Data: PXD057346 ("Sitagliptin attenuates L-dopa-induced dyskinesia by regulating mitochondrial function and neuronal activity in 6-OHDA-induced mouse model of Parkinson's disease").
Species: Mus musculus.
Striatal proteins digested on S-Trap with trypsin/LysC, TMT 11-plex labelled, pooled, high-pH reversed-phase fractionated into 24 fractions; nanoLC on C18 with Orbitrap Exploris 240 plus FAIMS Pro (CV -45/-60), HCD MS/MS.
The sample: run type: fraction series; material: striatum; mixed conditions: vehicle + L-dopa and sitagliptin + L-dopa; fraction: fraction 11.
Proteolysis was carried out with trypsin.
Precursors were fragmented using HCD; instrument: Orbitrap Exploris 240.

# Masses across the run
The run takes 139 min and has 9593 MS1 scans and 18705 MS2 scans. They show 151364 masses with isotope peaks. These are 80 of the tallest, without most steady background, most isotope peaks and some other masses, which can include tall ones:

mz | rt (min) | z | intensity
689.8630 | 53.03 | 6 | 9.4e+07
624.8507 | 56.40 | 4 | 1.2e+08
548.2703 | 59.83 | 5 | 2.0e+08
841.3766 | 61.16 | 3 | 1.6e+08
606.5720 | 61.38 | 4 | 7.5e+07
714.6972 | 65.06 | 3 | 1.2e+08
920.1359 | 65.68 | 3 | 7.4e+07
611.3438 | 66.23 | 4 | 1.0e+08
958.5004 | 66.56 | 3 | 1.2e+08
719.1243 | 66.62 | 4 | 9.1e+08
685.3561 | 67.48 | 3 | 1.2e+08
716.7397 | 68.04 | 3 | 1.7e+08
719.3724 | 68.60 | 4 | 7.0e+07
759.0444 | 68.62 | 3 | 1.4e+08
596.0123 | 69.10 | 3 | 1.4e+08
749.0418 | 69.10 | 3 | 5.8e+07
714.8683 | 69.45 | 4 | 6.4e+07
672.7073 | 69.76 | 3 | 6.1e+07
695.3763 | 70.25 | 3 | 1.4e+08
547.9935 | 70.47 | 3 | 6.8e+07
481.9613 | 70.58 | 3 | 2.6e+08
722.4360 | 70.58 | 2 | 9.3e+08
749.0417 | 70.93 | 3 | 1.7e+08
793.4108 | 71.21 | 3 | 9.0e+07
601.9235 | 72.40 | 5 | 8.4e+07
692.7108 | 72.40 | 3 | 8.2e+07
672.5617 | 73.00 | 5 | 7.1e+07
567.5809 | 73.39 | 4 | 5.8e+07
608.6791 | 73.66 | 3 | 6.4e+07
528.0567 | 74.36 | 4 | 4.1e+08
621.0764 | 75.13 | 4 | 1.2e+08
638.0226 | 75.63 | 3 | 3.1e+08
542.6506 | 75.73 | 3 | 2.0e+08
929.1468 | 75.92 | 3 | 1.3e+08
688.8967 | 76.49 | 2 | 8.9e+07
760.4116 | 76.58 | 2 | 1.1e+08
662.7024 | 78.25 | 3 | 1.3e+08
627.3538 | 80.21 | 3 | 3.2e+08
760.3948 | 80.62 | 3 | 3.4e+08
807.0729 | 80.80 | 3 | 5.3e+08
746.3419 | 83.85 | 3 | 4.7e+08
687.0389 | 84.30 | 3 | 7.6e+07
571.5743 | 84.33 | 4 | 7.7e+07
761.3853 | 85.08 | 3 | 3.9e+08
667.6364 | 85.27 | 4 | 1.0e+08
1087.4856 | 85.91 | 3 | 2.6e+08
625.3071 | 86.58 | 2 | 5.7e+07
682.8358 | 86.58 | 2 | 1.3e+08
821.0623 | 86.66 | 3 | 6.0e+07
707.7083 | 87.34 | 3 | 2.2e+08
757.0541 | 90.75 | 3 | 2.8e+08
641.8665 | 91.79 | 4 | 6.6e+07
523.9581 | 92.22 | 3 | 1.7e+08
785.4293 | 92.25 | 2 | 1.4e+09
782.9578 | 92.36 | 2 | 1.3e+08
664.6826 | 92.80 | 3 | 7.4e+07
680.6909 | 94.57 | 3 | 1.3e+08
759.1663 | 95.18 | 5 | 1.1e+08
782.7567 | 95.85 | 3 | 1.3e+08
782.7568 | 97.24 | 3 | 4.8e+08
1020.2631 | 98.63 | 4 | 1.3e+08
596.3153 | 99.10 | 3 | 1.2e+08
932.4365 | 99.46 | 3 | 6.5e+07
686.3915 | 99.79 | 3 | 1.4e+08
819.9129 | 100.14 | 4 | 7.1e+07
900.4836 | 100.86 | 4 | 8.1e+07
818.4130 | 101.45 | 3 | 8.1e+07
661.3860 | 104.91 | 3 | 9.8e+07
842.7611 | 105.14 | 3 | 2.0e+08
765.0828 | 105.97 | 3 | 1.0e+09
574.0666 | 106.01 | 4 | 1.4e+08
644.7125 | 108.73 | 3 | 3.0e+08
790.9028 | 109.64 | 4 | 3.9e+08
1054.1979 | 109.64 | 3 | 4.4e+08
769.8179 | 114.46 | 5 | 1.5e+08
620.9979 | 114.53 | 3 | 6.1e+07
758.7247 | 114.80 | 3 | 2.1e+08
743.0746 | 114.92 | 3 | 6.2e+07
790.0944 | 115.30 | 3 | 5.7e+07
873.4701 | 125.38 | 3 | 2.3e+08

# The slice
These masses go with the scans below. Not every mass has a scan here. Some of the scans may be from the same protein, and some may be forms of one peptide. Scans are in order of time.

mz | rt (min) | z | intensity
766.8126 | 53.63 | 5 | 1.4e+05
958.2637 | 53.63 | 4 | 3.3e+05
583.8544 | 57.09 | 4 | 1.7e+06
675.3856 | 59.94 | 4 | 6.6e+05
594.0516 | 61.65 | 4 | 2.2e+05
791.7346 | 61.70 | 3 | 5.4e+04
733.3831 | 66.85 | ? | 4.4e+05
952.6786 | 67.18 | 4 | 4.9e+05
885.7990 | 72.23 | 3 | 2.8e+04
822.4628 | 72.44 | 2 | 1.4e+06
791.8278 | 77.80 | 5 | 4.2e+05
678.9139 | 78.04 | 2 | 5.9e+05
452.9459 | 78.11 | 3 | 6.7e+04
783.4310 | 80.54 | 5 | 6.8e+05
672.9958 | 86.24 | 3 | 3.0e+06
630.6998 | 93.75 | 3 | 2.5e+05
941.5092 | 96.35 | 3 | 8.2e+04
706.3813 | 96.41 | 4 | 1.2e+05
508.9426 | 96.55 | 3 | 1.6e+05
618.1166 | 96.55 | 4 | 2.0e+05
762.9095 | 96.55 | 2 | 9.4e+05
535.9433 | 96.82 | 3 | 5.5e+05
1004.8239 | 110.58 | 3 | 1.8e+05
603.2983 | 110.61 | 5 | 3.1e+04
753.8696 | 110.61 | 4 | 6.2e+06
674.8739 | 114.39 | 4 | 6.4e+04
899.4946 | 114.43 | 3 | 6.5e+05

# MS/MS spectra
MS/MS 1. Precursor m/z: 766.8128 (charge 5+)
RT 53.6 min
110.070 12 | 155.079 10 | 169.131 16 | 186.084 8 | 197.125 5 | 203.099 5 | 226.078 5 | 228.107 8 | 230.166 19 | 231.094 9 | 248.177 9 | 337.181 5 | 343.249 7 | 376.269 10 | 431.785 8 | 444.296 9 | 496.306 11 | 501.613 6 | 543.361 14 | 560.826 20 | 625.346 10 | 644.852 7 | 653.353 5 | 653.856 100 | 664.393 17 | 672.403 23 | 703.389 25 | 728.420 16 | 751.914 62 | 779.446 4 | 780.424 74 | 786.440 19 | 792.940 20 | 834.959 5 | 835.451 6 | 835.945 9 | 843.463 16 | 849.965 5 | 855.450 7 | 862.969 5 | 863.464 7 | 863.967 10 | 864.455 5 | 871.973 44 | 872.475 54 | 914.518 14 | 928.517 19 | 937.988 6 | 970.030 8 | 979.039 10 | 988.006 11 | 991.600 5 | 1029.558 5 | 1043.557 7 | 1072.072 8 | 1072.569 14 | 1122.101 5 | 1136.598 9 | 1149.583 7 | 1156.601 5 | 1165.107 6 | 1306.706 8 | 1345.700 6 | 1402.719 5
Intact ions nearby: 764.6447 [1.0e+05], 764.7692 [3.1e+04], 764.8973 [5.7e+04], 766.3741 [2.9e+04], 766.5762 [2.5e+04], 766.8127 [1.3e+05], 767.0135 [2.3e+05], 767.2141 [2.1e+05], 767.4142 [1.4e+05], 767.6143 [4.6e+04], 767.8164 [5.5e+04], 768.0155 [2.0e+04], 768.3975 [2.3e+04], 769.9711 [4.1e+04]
Peak labels: 376.27 = y1 +K[TMT6plex], 431.79 = y3(2+) +EK[TMT6plex], 991.60 = y4 +E, 496.31 = y4(2+), 560.83 = y5(2+) +E, 625.35 = y6(2+) +E, 1306.71 = y7 +G, 653.86 = y7(2+), 703.39 = y8(2+) +V, 751.91 = y9(2+) +P, 501.61 = y9(3+), 780.42 = y10(2+) +G, 988.01 = y14(2+), 343.25 = b1 +[TMT6plex]-L, 444.30 = b2 +T, 543.36 = b3 +V, 672.40 = b4 +E, 786.44 = b5 +N, 664.39 = b8(2+) +SPK[TMT6plex], 728.42 = b9(2+) +Q, 792.94 = b10(2+) +E, 843.46 = b11(2+) +T, 871.97 = b12(2+) +G, 928.52 = b13(2+) +I, 979.04 = b14(2+) +T, 1043.56 = b15(2+) +E, 1072.07 = b16(2+) +G, 644.85 = y7-18(2+), 835.45 = y11-18(2+), 835.95 = y11-17(2+), 864.46 = y12-17(2+), 862.97 = b12-18(2+), 863.46 = b12-17(2+), 970.03 = b14-18(2+), 155.08 = GP internal, 169.13 = PV-28 internal, 186.08 = GQ internal, 197.13 = PV internal, 203.10 = ET-28 internal, 231.09 = ET internal, 230.17 = cleaved tag, 863.97 = b12-17(2+) M+1, 872.48 = b12(2+) M+1, 1072.57 = b16(2+) M+1
Possible sequences:
- [TMT6plex]-LTVENSPK[TMT6plex]QETGITEGQGPVGEEEEK[TMT6plex]K[TMT6plex], probability 0.99
Source protein: Density-regulated protein (Denr, Q9CQJ6)

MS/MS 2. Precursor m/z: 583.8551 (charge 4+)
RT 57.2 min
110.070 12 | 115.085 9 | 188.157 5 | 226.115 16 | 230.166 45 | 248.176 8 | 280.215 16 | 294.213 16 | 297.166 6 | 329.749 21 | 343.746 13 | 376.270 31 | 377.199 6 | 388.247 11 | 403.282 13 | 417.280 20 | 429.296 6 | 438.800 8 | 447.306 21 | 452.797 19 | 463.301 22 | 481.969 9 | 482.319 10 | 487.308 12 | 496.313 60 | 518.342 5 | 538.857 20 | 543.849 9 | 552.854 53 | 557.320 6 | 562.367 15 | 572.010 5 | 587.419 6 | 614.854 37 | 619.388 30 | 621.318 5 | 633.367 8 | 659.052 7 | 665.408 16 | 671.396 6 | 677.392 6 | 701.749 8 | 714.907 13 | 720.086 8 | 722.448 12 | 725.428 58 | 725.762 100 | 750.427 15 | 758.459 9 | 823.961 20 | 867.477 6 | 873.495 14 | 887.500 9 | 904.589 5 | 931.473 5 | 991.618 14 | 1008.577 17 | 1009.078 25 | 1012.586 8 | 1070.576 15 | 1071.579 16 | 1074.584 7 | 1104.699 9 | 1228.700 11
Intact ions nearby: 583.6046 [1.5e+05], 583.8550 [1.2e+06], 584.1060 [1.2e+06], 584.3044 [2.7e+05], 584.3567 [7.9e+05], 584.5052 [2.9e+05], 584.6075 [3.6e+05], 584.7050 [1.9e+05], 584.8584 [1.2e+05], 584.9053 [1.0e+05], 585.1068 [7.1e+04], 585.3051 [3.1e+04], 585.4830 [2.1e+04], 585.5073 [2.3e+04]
Peak labels: 376.27 = y1 +K[TMT6plex], 463.30 = y2 +S, 562.37 = y3 +V, 619.39 = y4 +G, 388.25 = y5(2+) +R, 1228.70 = y9, 614.85 = y9(2+), 671.40 = y10(2+) +L, 714.91 = y11(2+) +S, 750.43 = y12(2+) +A, 823.96 = y13(2+) +F, 873.50 = y14(2+) +V, 587.42 = b1 +[TMT6plex]-K[TMT6plex], 294.21 = b1(2+), 343.75 = b2(2+) +V, 417.28 = b3(2+) +F, 904.59 = b4 +A, 452.80 = b4(2+), 991.62 = b5 +S, 496.31 = b5(2+), 1104.70 = b6 +L, 552.85 = b6(2+), 665.41 = b8(2+) +PQ, 572.01 = b11(3+) +VER, 758.46 = y5-17, 887.50 = y6-17, 557.32 = y8-18(2+), 487.31 = b5-18(2+), 543.85 = b6-18(2+), 226.12 = PQ internal, 230.17 = cleaved tag
Possible sequences:
- [TMT6plex]-K[TMT6plex]VFASLPQVERGVSK[TMT6plex], probability 0.99
Source protein: WD repeat-containing protein 1 (Wdr1, O88342)

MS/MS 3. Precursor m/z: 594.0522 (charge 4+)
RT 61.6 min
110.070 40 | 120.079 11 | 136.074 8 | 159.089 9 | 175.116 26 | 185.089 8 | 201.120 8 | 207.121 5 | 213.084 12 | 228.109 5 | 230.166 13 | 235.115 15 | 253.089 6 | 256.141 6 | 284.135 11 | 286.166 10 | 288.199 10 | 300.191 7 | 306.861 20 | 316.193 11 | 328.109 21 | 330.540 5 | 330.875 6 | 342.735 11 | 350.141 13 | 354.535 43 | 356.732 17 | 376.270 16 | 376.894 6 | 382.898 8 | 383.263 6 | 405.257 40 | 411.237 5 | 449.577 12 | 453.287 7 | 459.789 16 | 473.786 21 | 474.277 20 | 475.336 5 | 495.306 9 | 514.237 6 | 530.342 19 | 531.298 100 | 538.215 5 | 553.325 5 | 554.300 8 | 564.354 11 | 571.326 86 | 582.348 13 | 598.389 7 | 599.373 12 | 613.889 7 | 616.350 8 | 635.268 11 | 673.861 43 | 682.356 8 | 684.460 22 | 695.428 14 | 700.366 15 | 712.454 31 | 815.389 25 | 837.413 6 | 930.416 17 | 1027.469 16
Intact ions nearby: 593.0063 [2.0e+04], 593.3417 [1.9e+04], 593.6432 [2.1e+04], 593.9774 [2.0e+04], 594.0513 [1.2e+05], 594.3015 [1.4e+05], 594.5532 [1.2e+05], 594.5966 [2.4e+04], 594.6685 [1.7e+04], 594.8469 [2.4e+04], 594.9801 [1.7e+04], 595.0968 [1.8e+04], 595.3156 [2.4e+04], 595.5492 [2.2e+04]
Peak labels: 175.12 = y1 +R, 288.20 = y2 +L, 474.28 = y3 +W, 571.33 = y4 +P, 286.17 = y4(2+), 700.37 = y5 +E, 815.39 = y6 +D, 930.42 = y7 +D, 1027.47 = y8 +P, 514.24 = y8(2+), 599.37 = b3 +[TMT6plex]-RNV, 300.19 = b3(2+), 712.45 = b4 +I, 356.73 = b4(2+), 405.26 = b5(2+) +P, 473.79 = b6(2+) +H, 316.19 = b6(3+), 531.30 = b7(2+) +D, 354.54 = b7(3+), 616.35 = b9(2+) +IG, 411.24 = b9(3+), 673.86 = b10(2+) +D, 449.58 = b10(3+), 837.41 = b13(2+) +PDD, 554.30 = y4-17, 682.36 = y5-18, 582.35 = b3-17, 695.43 = b4-17, 684.46 = a4, 185.09 = DP-28 internal, 207.12 = PH-28 internal, 213.08 = DP internal, 235.12 = PH internal, 253.09 = HD internal, 256.14 = PW-28 internal, 284.14 = PW internal, 328.11 = DPD internal, 350.14 = PHD internal, 635.27 = PHDIGD internal, 110.07 = H immonium, 159.09 = W immonium, 230.17 = cleaved tag
Possible sequences:
- [TMT6plex]-RNVIPHDIGDPDDEPWLR, probability 0.99
Source protein: Non-lysosomal glucosylceramidase (Gba2, Q69ZF3)

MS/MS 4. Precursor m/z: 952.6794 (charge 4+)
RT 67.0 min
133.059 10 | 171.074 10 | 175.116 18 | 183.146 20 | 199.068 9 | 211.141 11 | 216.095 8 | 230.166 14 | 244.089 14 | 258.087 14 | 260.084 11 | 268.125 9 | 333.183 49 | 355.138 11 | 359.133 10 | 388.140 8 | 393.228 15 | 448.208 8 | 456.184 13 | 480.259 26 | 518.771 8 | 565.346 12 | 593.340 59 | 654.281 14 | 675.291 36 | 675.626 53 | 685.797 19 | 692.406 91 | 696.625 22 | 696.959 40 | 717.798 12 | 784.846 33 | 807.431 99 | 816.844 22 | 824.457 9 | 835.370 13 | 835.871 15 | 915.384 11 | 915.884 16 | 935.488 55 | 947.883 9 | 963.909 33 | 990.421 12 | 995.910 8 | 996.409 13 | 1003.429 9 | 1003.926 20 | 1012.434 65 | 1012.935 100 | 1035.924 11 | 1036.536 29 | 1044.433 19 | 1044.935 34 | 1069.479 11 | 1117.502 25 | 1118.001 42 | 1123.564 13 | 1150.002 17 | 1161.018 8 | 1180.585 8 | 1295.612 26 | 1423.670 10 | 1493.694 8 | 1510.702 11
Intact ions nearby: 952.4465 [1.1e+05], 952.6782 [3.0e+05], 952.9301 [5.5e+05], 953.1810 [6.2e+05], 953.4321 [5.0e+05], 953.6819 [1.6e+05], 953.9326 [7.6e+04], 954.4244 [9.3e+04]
Peak labels: 175.12 = y1 +R, 333.18 = y3 +SA, 448.21 = y4 +D, 717.80 = y12(2+), 816.84 = y14(2+) +PT, 995.91 = y17(2+) +PC[Carbamidomethyl]T, 1044.43 = y18(2+) +P, 696.63 = y18(3+), 393.23 = b1 +[TMT6plex]-Y, 480.26 = b2 +S, 593.34 = b3 +L, 692.41 = b4 +V, 807.43 = b5 +D, 935.49 = b6 +Q, 1036.54 = b7 +T, 1123.56 = b8 +S, 1180.59 = b9 +G, 1295.61 = b10 +D, 1423.67 = b11 +Q, 1510.70 = b12 +S, 216.10 = y4-17(2+), 685.80 = y12-64(2+), 784.85 = y14-64(2+), 963.91 = y17-64(2+), 1012.43 = y18-64(2+), 1035.92 = y18-17(2+), 565.35 = a3, 183.15 = PL-28 internal, 211.14 = PL internal, 244.09 = DQ internal, 258.09 = PC[Carbamidomethyl] internal, 260.08 = SGD internal, 355.14 = PPC[Carbamidomethyl] internal, 359.13 = PC[Carbamidomethyl]T internal, 388.14 = SGDQ internal, 456.18 = PPC[Carbamidomethyl]T internal, 654.28 = PPC[Carbamidomethyl]TPT internal, 230.17 = cleaved tag, 696.96 = y18(3+) M+1, 996.41 = y17(2+) M+1, 1012.94 = y18-64(2+) M+1, 1044.94 = y18(2+) M+1
Possible sequences:
- [TMT6plex]-YSLVDQTSGDQSPLPPC[Carbamidomethyl]TPTPPC[Carbamidomethyl]AEM[Oxidation]REDSAR, probability 0.99
Source protein: Tyrosine-protein phosphatase non-receptor type 11 (Ptpn11, P35235)

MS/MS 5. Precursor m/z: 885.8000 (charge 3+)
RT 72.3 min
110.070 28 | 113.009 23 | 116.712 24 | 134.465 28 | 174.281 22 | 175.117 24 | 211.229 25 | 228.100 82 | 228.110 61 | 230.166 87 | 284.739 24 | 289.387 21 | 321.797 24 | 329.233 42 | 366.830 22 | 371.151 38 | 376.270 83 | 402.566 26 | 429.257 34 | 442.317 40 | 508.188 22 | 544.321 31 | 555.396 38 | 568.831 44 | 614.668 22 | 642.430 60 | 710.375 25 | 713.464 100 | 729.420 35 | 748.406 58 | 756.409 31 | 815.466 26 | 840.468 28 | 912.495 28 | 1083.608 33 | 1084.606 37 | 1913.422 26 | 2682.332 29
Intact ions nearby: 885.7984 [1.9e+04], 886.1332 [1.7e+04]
Peak labels: no assignments
Possible sequences: not identified

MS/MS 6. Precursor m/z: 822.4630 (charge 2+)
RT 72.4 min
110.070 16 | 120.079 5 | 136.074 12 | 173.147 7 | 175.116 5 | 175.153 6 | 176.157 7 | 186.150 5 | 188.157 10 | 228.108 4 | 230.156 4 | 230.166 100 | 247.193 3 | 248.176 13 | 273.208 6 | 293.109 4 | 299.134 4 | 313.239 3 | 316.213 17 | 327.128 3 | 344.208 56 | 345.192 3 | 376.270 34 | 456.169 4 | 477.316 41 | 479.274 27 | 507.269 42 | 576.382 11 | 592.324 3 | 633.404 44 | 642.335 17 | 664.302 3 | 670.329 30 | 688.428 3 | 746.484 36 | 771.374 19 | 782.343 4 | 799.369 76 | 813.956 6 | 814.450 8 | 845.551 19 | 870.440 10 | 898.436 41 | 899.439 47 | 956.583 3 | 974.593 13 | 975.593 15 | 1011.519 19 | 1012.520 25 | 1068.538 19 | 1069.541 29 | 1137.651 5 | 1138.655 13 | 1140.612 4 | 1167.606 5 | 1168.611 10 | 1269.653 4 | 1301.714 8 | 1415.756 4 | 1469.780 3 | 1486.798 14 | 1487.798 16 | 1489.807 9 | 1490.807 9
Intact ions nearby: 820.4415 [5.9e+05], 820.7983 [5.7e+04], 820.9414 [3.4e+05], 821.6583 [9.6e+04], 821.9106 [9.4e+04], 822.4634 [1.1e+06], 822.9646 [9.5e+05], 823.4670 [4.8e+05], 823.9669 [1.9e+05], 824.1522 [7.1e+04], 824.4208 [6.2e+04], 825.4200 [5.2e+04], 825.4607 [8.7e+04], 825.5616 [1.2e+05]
Peak labels: 376.27 = y1 +K[TMT6plex], 477.32 = y2 +T, 576.38 = y3 +V, 633.40 = y4 +G, 746.48 = y5 +L, 845.55 = y6 +V, 974.59 = y7 +E, 1137.65 = y8 +Y, 344.21 = b1 +[TMT6plex]-N, 507.27 = b2 +Y, 670.33 = b3 +Y, 799.37 = b4 +E, 898.44 = b5 +V, 1011.52 = b6 +L, 1068.54 = b7 +G, 1167.61 = b8 +V, 956.58 = y7-18, 782.34 = b4-17, 316.21 = a1, 479.27 = a2, 642.34 = a3, 771.37 = a4, 870.44 = a5, 293.11 = YE internal, 299.13 = YY-28 internal, 327.13 = YY internal, 456.17 = YYE internal, 136.07 = Y immonium, 230.17 = cleaved tag, 899.44 = b5 M+1, 975.59 = y7 M+1, 1012.52 = b6 M+1
Possible sequences:
- [TMT6plex]-NYYEVLGVTK[TMT6plex], probability 0.99
Source protein: DnaJ homolog subfamily B member 14 (Dnajb14, Q149L6)

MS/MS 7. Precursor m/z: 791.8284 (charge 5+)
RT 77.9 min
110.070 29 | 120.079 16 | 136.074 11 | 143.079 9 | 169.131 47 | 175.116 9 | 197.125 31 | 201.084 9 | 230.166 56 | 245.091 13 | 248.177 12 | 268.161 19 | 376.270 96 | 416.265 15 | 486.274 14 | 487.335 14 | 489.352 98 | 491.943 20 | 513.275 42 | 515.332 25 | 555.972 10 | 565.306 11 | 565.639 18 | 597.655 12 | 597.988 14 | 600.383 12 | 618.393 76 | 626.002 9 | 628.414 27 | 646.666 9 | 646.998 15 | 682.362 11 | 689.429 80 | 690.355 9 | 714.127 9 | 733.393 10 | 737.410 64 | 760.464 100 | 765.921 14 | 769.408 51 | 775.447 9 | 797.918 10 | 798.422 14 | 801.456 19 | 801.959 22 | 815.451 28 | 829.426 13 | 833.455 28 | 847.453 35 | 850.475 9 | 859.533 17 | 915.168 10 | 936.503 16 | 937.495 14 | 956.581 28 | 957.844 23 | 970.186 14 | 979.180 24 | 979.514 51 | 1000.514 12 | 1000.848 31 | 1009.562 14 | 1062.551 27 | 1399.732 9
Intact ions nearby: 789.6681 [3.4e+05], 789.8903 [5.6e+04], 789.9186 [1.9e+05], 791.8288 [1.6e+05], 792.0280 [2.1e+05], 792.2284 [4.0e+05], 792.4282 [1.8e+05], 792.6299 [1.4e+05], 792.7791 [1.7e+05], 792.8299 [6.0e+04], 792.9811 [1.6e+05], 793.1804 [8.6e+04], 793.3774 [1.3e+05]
Peak labels: 376.27 = y1 +K[TMT6plex], 489.35 = y2 +L, 618.39 = y3 +E, 689.43 = y4 +A, 760.46 = y5 +A, 859.53 = y6 +V, 956.58 = y7 +P, 1009.56 = y14(2+), 416.27 = b2 +[TMT6plex]-SV, 515.33 = b3 +V, 628.41 = b4 +L, 775.45 = b5 +M[Oxidation], 769.41 = b12(2+), 513.28 = b12(3+), 797.92 = b13(2+) +G, 847.45 = b14(2+) +V, 565.31 = b14(3+), 597.66 = b15(3+) +P, 646.67 = b16(3+) +M[Oxidation], 1000.51 = b23(3+), 600.38 = y3-18, 487.34 = a3, 143.08 = AA internal, 169.13 = VP-28 internal, 197.13 = VP internal, 201.08 = AE internal, 245.09 = PM[Oxidation] internal, 268.16 = PVA internal, 733.39 = PDK[TMT6plex]Y internal, 110.07 = H immonium, 136.07 = Y immonium, 230.17 = cleaved tag, 565.64 = b14(3+) M+1, 597.99 = b15(3+) M+1, 647.00 = b16(3+) M+1, 798.42 = b13(2+) M+1, 1000.85 = b23(3+) M+1
Possible sequences:
- [TMT6plex]-SVVLM[Oxidation]SHLGRPDGVPM[Oxidation]PDK[TMT6plex]YSLEPVAAELK[TMT6plex], probability 0.99
Source protein: Phosphoglycerate kinase 1 (Pgk1, P09411)

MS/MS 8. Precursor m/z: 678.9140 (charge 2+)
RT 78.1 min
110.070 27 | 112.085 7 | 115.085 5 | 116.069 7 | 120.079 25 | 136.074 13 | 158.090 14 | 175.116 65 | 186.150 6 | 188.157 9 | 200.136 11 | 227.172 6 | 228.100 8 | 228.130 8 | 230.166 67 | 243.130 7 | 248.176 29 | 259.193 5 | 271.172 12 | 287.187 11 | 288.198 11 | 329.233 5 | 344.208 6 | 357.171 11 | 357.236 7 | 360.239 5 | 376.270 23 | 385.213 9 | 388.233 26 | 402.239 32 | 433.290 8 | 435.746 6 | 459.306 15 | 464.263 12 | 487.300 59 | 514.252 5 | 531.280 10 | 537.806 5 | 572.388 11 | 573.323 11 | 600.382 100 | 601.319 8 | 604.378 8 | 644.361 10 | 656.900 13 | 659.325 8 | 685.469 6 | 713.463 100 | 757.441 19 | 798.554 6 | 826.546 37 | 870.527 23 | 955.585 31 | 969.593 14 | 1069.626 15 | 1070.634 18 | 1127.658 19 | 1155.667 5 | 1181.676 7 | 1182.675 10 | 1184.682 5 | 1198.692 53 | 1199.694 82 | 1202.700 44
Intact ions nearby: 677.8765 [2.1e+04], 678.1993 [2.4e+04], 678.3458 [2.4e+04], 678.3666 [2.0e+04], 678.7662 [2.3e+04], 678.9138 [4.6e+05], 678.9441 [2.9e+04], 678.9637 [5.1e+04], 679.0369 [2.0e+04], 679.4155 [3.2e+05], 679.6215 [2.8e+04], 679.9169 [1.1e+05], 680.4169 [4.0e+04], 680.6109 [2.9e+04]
Peak labels: 175.12 = y1 +R, 288.20 = y2 +L, 402.24 = y3 +N, 531.28 = y4 +E, 644.36 = y5 +L, 757.44 = y6 +L, 870.53 = y7 +I, 969.59 = y8 +V, 1070.63 = y9 +T, 287.19 = b1 +[TMT6plex]-G, 388.23 = b2 +T, 487.30 = b3 +V, 600.38 = b4 +I, 713.46 = b5 +L, 826.55 = b6 +L, 955.59 = b7 +E, 1069.63 = b8 +N, 158.09 = y1-17, 271.17 = y2-17, 385.21 = y3-17, 514.25 = y4-17, 259.19 = a1, 360.24 = a2, 459.31 = a3, 572.39 = a4, 685.47 = a5, 798.55 = a6, 200.14 = NL-28 internal, 227.17 = IL internal, 228.13 = NL internal, 243.13 = LE internal, 357.17 = LEN internal, 112.09 = R-17 immonium, 230.17 = cleaved tag
Possible sequences:
- [TMT6plex]-GTVILLENLR, probability 0.99
Source protein: Phosphoglycerate kinase 1 (Pgk1, P09411)

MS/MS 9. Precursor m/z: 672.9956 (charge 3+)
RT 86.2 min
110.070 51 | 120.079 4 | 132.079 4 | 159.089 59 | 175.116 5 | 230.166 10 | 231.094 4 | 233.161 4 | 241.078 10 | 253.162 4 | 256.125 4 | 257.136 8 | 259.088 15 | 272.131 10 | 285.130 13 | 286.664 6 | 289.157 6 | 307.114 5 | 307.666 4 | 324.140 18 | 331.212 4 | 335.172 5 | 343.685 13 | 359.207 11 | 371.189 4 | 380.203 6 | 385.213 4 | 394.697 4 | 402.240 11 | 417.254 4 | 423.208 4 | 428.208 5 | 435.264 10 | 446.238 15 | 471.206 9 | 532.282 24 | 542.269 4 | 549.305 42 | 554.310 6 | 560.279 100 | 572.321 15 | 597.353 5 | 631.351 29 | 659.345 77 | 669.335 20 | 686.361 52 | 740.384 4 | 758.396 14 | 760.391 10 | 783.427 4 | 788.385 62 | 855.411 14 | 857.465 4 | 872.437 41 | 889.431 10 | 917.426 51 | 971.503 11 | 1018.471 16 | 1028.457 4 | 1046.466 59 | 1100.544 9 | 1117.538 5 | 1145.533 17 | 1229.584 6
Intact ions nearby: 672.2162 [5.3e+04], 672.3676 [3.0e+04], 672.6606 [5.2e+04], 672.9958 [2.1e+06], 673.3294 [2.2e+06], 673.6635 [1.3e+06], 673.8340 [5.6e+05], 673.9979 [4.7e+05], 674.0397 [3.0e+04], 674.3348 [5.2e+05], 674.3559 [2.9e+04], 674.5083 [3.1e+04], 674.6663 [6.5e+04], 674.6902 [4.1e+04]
Peak labels: 289.16 = y2 +RN, 402.24 = y3 +L, 549.31 = y4 +F, 686.36 = y5 +H, 343.69 = y5(2+), 872.44 = y6 +W, 971.50 = y7 +V, 1100.54 = y8 +E, 1229.58 = y9 +E, 359.21 = b1 +[TMT6plex]-E, 446.24 = b2 +S, 560.28 = b3 +N, 659.35 = b4 +V, 788.39 = b5 +E, 917.43 = b6 +E, 1046.47 = b7 +E, 1145.53 = b8 +V, 272.13 = y2-17, 385.21 = y3-17, 532.28 = y4-17, 669.34 = y5-17, 335.17 = y5-17(2+), 855.41 = y6-17, 428.21 = y6-17(2+), 542.27 = b3-18, 1028.46 = b7-18, 331.21 = a1, 631.35 = a4, 760.39 = a5, 889.43 = a6, 1018.47 = a7, 1117.54 = a8, 231.09 = EE-28 internal, 241.08 = EE-18 internal, 257.14 = HF-28 internal, 259.09 = EE internal, 285.13 = HF internal, 324.14 = WH internal, 417.25 = FLR internal, 423.21 = VWH internal, 471.21 = WHF internal, 554.31 = HFLR internal, 110.07 = H immonium, 120.08 = F immonium, 159.09 = W immonium, 230.17 = cleaved tag
Possible sequences:
- [TMT6plex]-ESNVEEEVWHFLRN, probability 0.99
Source protein: Inorganic pyrophosphatase 2, mitochondrial (Ppa2, Q91VM9)

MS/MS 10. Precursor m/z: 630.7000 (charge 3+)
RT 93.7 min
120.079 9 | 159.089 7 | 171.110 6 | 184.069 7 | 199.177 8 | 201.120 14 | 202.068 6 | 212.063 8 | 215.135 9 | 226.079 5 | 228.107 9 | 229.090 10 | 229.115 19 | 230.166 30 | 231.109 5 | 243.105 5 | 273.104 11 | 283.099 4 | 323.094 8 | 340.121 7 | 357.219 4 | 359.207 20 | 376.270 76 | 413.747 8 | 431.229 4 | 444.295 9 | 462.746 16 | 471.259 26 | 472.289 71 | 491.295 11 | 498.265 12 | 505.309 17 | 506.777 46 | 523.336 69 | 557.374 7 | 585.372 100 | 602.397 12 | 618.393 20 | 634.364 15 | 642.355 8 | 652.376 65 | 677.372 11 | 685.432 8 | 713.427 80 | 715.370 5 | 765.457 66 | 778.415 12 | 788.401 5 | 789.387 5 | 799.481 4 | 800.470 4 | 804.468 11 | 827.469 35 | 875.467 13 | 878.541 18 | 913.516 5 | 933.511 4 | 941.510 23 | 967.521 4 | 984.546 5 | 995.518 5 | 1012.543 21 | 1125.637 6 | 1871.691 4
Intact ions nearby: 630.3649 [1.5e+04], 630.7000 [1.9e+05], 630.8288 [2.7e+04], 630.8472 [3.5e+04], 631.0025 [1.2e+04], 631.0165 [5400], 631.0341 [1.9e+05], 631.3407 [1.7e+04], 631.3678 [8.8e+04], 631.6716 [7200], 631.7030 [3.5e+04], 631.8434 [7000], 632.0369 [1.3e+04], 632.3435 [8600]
Peak labels: 376.27 = y1 +K[TMT6plex], 523.34 = y2 +F, 652.38 = y3 +E, 765.46 = y4 +L, 878.54 = y5 +L, 359.21 = b1 +[TMT6plex]-E, 472.29 = b2 +L, 585.37 = b3 +L, 713.43 = b4 +Q, 827.47 = b5 +N, 941.51 = b6 +N, 1012.54 = b7 +A, 1125.64 = b8 +L, 634.36 = y3-18, 995.52 = b7-17, 444.30 = a2, 557.37 = a3, 685.43 = a4, 913.52 = a6, 984.55 = a7, 229.09 = NN internal, 243.11 = QN internal, 120.08 = F immonium, 230.17 = cleaved tag
Possible sequences:
- [TMT6plex]-ELLQNNALLEFK[TMT6plex], probability 0.99
Source protein: G-protein-signaling modulator 2 (Gpsm2, Q8VDU0)

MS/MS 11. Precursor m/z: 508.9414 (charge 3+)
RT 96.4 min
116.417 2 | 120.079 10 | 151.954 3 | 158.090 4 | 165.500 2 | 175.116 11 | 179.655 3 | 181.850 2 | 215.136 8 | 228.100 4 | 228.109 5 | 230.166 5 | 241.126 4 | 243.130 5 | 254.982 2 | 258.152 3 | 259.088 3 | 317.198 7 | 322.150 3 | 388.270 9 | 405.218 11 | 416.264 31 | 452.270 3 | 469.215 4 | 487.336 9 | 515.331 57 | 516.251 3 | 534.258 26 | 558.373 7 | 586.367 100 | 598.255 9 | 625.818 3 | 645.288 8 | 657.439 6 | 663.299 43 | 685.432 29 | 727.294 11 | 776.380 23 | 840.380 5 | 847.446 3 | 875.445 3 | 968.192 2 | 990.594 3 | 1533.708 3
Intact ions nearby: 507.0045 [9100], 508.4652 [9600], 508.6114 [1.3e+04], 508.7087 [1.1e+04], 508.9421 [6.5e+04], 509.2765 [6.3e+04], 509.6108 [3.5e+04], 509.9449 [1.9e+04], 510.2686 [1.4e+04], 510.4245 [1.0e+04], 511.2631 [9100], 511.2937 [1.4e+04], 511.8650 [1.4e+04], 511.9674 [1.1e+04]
Peak labels: 175.12 = y1 +R, 322.15 = y2 +M[Oxidation], 469.22 = y3 +F, 598.26 = y4 +E, 727.29 = y5 +E, 840.38 = y6 +L, 317.20 = b1 +[TMT6plex]-S, 416.26 = b2 +V, 515.33 = b3 +V, 586.37 = b4 +A, 685.43 = b5 +V, 158.09 = y1-17, 258.15 = y2-64, 405.22 = y3-64, 534.26 = y4-64, 663.30 = y5-64, 776.38 = y6-64, 875.45 = y7-64, 388.27 = a2, 487.34 = a3, 558.37 = a4, 657.44 = a5, 215.14 = LE-28 internal, 243.13 = LE internal, 259.09 = EE internal, 120.08 = F immonium, 230.17 = cleaved tag
Possible sequences:
- [TMT6plex]-SVVAVLEEFM[Oxidation]R, probability 0.99
Source protein: Protein Njmu-R1 (Q9CYI0)

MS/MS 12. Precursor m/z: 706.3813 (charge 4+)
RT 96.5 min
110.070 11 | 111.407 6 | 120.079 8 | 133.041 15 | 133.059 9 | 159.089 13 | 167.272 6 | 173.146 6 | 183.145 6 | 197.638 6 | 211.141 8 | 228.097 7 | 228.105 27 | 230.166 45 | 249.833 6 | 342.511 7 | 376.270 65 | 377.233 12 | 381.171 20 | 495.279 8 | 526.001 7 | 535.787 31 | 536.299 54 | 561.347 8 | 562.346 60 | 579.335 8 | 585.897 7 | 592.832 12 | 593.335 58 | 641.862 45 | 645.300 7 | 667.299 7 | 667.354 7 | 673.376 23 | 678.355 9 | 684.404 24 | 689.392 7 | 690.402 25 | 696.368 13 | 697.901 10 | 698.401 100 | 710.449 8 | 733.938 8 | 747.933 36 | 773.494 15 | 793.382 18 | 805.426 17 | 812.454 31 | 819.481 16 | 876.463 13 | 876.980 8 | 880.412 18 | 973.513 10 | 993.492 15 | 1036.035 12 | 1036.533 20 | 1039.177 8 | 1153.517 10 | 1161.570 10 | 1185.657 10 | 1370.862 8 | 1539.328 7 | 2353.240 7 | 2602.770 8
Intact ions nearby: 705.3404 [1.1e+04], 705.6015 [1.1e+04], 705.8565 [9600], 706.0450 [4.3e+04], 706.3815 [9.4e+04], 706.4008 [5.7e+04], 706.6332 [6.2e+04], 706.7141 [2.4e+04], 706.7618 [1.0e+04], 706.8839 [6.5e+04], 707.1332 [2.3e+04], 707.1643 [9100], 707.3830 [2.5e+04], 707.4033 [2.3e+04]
Peak labels: 376.27 = y1 +K[TMT6plex], 562.35 = y2 +W, 690.40 = y3 +Q, 805.43 = y4 +N[Deamidated], 876.46 = y5 +A, 973.51 = y6 +P, 535.79 = y7(2+) +P, 773.49 = b2 +[TMT6plex]-WK[TMT6plex], 1185.66 = b5 +PWE, 593.34 = b5(2+), 641.86 = b6(2+) +P, 698.40 = b7(2+) +L, 747.93 = b8(2+) +V, 812.45 = b9(2+) +E, 876.98 = b10(2+) +E, 673.38 = y3-17, 689.39 = b7-18(2+), 183.15 = PL-28 internal, 211.14 = PL internal, 381.17 = PPAN[Deamidated] internal, 159.09 = W immonium, 230.17 = cleaved tag
Possible sequences:
- [TMT6plex]-WK[TMT6plex]PWEPLVEEPPAN[Deamidated]QWK[TMT6plex], probability 0.99
Source protein: NADH dehydrogenase [ubiquinone] 1 alpha subcomplex subunit 5 (Ndufa5, Q9CPP6)

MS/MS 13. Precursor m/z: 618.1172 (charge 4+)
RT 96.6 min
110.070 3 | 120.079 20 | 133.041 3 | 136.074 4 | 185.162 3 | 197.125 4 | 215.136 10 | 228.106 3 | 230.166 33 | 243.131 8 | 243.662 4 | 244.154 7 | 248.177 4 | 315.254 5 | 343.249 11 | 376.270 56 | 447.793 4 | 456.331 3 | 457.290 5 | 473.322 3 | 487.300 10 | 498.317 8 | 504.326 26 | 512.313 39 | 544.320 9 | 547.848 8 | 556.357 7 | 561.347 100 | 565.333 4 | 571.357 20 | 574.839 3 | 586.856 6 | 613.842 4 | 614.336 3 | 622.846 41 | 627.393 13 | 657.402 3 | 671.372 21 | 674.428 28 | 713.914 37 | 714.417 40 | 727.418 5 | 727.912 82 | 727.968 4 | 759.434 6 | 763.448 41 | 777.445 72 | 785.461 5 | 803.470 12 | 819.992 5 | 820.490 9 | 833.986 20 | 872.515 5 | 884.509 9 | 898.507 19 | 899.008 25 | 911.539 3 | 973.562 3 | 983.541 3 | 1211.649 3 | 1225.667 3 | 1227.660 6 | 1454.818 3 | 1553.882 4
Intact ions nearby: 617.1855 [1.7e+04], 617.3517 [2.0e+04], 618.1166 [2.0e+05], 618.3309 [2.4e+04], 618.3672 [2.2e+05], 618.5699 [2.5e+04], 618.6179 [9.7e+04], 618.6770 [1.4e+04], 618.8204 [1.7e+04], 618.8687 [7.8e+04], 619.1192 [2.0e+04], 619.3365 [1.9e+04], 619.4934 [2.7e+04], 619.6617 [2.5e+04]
Peak labels: 376.27 = y1 +K[TMT6plex], 504.33 = y2 +Q, 561.35 = y3 +G, 674.43 = y4 +L, 803.47 = y5 +E, 343.25 = b1 +[TMT6plex]-I, 456.33 = b2 +I, 571.36 = b3 +D, 759.43 = b5 +TS, 872.52 = b6 +L, 973.56 = b7 +T, 565.33 = b8(2+) +R, 622.85 = b9(2+) +D, 671.37 = b10(2+) +P, 1454.82 = b11 +L, 727.91 = b11(2+), 1553.88 = b12 +V, 777.45 = b12(2+), 833.99 = b13(2+) +I, 898.51 = b14(2+) +E, 487.30 = y2-17, 244.15 = y2-17(2+), 544.32 = y3-17, 657.40 = y4-17, 785.46 = y5-18, 1227.66 = b9-17, 613.84 = b9-18(2+), 614.34 = b9-17(2+), 315.25 = a1, 197.13 = LT-18 internal, 215.14 = LT internal, 243.13 = IE internal, 230.17 = cleaved tag, 899.01 = b14(2+) M+1
Possible sequences:
- [TMT6plex]-IIDTSLTRDPLVIELGQK[TMT6plex], probability 0.99
Source protein: Peptidyl-prolyl cis-trans isomerase FKBP11 (Fkbp11, Q9D1M7)

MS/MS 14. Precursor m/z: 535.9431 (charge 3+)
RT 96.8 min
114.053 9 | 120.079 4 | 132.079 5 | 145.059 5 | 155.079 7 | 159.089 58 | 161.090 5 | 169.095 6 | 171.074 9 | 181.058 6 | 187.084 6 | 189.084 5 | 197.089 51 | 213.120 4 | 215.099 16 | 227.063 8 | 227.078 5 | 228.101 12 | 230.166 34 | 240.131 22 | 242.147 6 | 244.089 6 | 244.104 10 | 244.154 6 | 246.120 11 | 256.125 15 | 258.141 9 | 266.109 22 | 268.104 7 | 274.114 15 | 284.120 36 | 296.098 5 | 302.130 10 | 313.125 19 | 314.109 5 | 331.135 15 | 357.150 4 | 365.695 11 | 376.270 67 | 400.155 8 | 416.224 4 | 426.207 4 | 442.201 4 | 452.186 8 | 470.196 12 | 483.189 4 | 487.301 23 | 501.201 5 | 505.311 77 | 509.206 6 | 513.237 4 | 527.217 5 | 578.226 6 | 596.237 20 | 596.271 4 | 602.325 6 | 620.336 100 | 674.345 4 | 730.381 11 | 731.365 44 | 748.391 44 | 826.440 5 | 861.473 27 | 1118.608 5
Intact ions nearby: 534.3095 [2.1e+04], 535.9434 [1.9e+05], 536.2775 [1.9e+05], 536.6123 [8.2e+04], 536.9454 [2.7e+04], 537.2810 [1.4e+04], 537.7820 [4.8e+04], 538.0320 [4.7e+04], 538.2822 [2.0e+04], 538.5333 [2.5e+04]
Peak labels: 376.27 = y1 +K[TMT6plex], 505.31 = y2 +E, 620.34 = y3 +D, 748.39 = y4 +Q, 861.47 = y5 +L, 1118.61 = y8 +GSI, 114.05 = b1 +[Acetyl]-A, 215.10 = b2 +T, 302.13 = b3 +S, 487.30 = y2-18, 244.15 = y2-18(2+), 602.33 = y3-18, 730.38 = y4-18, 731.37 = y4-17, 365.70 = y4-18(2+), 197.09 = b2-18, 284.12 = b3-18, 470.20 = b4-18, 527.22 = b5-18, 145.06 = GS internal, 161.09 = TS-28 internal, 171.07 = TS-18 internal, 189.08 = TS internal, 240.13 = GSI-18 internal, 242.15 = LQ internal, 244.09 = QD internal, 244.10 = WG internal, 246.12 = SW-28 internal, 258.14 = GSI internal, 274.11 = SW internal, 313.13 = SWG-18 internal, 331.14 = SWG internal, 159.09 = W immonium, 230.17 = cleaved tag
Possible sequences:
- [Acetyl]-ATSWGSILQDEK[TMT6plex], probability 0.99
Source protein: Glutathione synthetase (Gss, P51855)

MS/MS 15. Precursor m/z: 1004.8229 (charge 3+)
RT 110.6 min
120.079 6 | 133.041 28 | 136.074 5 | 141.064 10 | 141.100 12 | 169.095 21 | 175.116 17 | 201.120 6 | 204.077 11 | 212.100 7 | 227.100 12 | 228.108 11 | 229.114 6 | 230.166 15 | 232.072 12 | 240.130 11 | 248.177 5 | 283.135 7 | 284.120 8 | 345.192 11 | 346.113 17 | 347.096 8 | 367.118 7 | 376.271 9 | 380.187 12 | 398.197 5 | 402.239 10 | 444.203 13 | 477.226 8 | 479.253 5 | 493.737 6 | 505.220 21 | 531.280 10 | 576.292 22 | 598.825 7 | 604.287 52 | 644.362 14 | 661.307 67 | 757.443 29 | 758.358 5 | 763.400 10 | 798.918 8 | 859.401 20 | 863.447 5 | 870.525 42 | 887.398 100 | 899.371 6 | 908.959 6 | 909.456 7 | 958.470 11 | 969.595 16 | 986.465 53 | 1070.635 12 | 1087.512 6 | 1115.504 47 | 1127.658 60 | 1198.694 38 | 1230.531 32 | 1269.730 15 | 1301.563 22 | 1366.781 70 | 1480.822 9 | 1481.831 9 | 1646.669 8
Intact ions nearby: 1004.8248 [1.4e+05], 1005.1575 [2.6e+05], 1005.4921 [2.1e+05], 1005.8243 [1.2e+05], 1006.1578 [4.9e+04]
Compared with scan 8, the neutral mass is about 1655.63 Da heavier. Shared peaks include that scan's y1, y3, y4, y5, y6, y7, y8 and y9.
Peak labels: 175.12 = y1 +R, 402.24 = y3 +NL, 531.28 = y4 +E, 644.36 = y5 +L, 757.44 = y6 +L, 870.53 = y7 +I, 969.60 = y8 +V, 1070.64 = y9 +T, 1127.66 = y10 +G, 1198.69 = y11 +A, 1269.73 = y12 +A, 1366.78 = y13 +P, 1480.82 = y14 +N, 345.19 = b1 +[TMT6plex]-D, 505.22 = b2 +C[Carbamidomethyl], 604.29 = b3 +V, 661.31 = b4 +G, 758.36 = b5 +P, 887.40 = b6 +E, 986.47 = b7 +V, 1115.50 = b8 +E, 1230.53 = b9 +N[Deamidated], 1301.56 = b10 +A, 1646.67 = b13 +C[Carbamidomethyl]AN, 477.23 = a2, 576.29 = a3, 859.40 = a6, 958.47 = a7, 1087.51 = a8, 141.10 = PA-28 internal, 169.10 = PA internal, 201.12 = TV internal, 204.08 = AC[Carbamidomethyl]-28 internal, 212.10 = NP internal, 227.10 = PE internal, 229.11 = EV internal, 232.07 = AC[Carbamidomethyl] internal, 240.13 = PAA internal, 283.14 = ANP internal, 284.12 = GPE internal, 346.11 = C[Carbamidomethyl]AN internal, 347.10 = N[Deamidated]AC[Carbamidomethyl] internal, 398.20 = PAAGT internal, 133.04 = C(cam) immonium, 230.17 = cleaved tag, 1481.83 = y14 M+1
Possible sequences:
- [TMT6plex]-DC[Carbamidomethyl]VGPEVEN[Deamidated]AC[Carbamidomethyl]ANPAAGTVILLENLR, probability 0.99
Source protein: Phosphoglycerate kinase 1 (Pgk1, P09411)

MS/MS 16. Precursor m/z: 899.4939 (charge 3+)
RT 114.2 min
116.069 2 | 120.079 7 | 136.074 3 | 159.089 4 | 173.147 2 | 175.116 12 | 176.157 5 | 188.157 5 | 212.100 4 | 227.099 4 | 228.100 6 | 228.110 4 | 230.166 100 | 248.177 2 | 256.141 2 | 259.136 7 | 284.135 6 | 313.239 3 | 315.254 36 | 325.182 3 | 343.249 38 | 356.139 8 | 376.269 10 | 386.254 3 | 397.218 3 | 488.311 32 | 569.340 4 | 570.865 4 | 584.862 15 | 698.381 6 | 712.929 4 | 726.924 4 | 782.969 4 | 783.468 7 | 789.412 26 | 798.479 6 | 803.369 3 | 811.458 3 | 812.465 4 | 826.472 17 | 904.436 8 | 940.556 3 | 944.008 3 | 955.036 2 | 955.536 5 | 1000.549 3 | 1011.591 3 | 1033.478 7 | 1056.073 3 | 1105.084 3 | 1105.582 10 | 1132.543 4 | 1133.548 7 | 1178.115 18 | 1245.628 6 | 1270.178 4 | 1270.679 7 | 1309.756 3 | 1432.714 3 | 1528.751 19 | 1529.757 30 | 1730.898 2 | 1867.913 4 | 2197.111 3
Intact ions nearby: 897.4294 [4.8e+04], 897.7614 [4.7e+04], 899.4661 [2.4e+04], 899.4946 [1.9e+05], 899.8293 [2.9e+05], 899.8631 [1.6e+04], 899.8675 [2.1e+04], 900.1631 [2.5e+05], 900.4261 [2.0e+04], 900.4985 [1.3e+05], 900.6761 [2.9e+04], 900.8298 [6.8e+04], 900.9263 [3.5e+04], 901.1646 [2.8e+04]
Peak labels: 175.12 = y1 +R, 488.31 = y4 +LVT, 789.41 = y6 +WD, 904.44 = y7 +D, 1033.48 = y8 +E, 1132.54 = y9 +V, 1245.63 = y10 +L, 1528.75 = y12 +PW, 343.25 = b1 +[TMT6plex]-I, 569.34 = b3 +PE, 698.38 = b4 +E, 811.46 = b5 +L, 584.86 = b6(2+) +K[TMT6plex], 782.97 = b9(2+) +PWL, 1105.08 = b14(2+), 259.14 = y2-17, 315.25 = a1, 783.47 = a5, 227.10 = PE internal, 256.14 = PW-28 internal, 284.14 = PW internal, 356.14 = PEE internal, 397.22 = PWL internal, 826.47 = PEELK[TMT6plex] internal, 159.09 = W immonium, 230.17 = cleaved tag, 1529.76 = y12 M+1
Possible sequences:
- [TMT6plex]-IPEELK[TMT6plex]PWLVEDWDLVTR, probability 0.99
Source protein: Mortality factor 4-like protein 2 (Morf4l2, Q9R0Q4)

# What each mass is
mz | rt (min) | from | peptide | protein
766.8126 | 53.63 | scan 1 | [TMT6plex]-LTVENSPK[TMT6plex]QETGITEGQGPVGEEEEK[TMT6plex]K[TMT6plex] | Denr
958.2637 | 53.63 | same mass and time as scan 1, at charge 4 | [TMT6plex]-LTVENSPK[TMT6plex]QETGITEGQGPVGEEEEK[TMT6plex]K[TMT6plex] | Denr
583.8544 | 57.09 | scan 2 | [TMT6plex]-K[TMT6plex]VFASLPQVERGVSK[TMT6plex] | Wdr1
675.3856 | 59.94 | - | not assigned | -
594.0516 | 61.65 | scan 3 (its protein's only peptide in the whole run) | [TMT6plex]-RNVIPHDIGDPDDEPWLR | Gba2 (rests on one peptide)
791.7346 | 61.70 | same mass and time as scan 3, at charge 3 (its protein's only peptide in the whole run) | [TMT6plex]-RNVIPHDIGDPDDEPWLR | Gba2 (rests on one peptide)
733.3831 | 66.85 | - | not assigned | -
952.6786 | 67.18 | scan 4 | [TMT6plex]-YSLVDQTSGDQSPLPPC[Carbamidomethyl]TPTPPC[Carbamidomethyl]AEM[Oxidation]REDSAR | Ptpn11
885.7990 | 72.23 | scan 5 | not assigned | -
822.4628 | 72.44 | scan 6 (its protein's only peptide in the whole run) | [TMT6plex]-NYYEVLGVTK[TMT6plex] | Dnajb14 (rests on one peptide)
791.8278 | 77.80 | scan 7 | [TMT6plex]-SVVLM[Oxidation]SHLGRPDGVPM[Oxidation]PDK[TMT6plex]YSLEPVAAELK[TMT6plex] | Pgk1
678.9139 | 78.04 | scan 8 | [TMT6plex]-GTVILLENLR | Pgk1
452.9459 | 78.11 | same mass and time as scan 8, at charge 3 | [TMT6plex]-GTVILLENLR | Pgk1
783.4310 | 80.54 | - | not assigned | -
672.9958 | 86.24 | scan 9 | [TMT6plex]-ESNVEEEVWHFLRN | Ppa2
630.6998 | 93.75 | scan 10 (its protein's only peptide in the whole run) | [TMT6plex]-ELLQNNALLEFK[TMT6plex] | Gpsm2 (rests on one peptide)
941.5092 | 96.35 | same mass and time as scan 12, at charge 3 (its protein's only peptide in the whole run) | [TMT6plex]-WK[TMT6plex]PWEPLVEEPPAN[Deamidated]QWK[TMT6plex] | Ndufa5 (rests on one peptide)
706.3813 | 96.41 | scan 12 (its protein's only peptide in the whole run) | [TMT6plex]-WK[TMT6plex]PWEPLVEEPPAN[Deamidated]QWK[TMT6plex] | Ndufa5 (rests on one peptide)
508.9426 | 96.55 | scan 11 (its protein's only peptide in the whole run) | [TMT6plex]-SVVAVLEEFM[Oxidation]R | Protein Njmu-R1 (Q9CYI0) (rests on one peptide)
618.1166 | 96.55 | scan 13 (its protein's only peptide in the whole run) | [TMT6plex]-IIDTSLTRDPLVIELGQK[TMT6plex] | Fkbp11 (rests on one peptide)
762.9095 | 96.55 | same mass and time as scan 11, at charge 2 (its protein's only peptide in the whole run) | [TMT6plex]-SVVAVLEEFM[Oxidation]R | Protein Njmu-R1 (Q9CYI0) (rests on one peptide)
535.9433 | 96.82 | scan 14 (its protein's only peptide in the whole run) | [Acetyl]-ATSWGSILQDEK[TMT6plex] | Gss (rests on one peptide)
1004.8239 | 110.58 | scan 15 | [TMT6plex]-DC[Carbamidomethyl]VGPEVEN[Deamidated]AC[Carbamidomethyl]ANPAAGTVILLENLR | Pgk1
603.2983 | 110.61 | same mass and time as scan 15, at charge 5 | [TMT6plex]-DC[Carbamidomethyl]VGPEVEN[Deamidated]AC[Carbamidomethyl]ANPAAGTVILLENLR | Pgk1
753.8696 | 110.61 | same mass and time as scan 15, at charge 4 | [TMT6plex]-DC[Carbamidomethyl]VGPEVEN[Deamidated]AC[Carbamidomethyl]ANPAAGTVILLENLR | Pgk1
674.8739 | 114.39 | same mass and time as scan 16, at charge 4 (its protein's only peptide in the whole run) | [TMT6plex]-IPEELK[TMT6plex]PWLVEDWDLVTR | Morf4l2 (rests on one peptide)
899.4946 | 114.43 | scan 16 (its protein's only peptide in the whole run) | [TMT6plex]-IPEELK[TMT6plex]PWLVEDWDLVTR | Morf4l2 (rests on one peptide)

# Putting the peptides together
- Scans 7, 8 and 15: 3 peptides of Phosphoglycerate kinase 1 (Pgk1, P09411). These scans cover residues 57-86 and 98-123 of its 417 residues.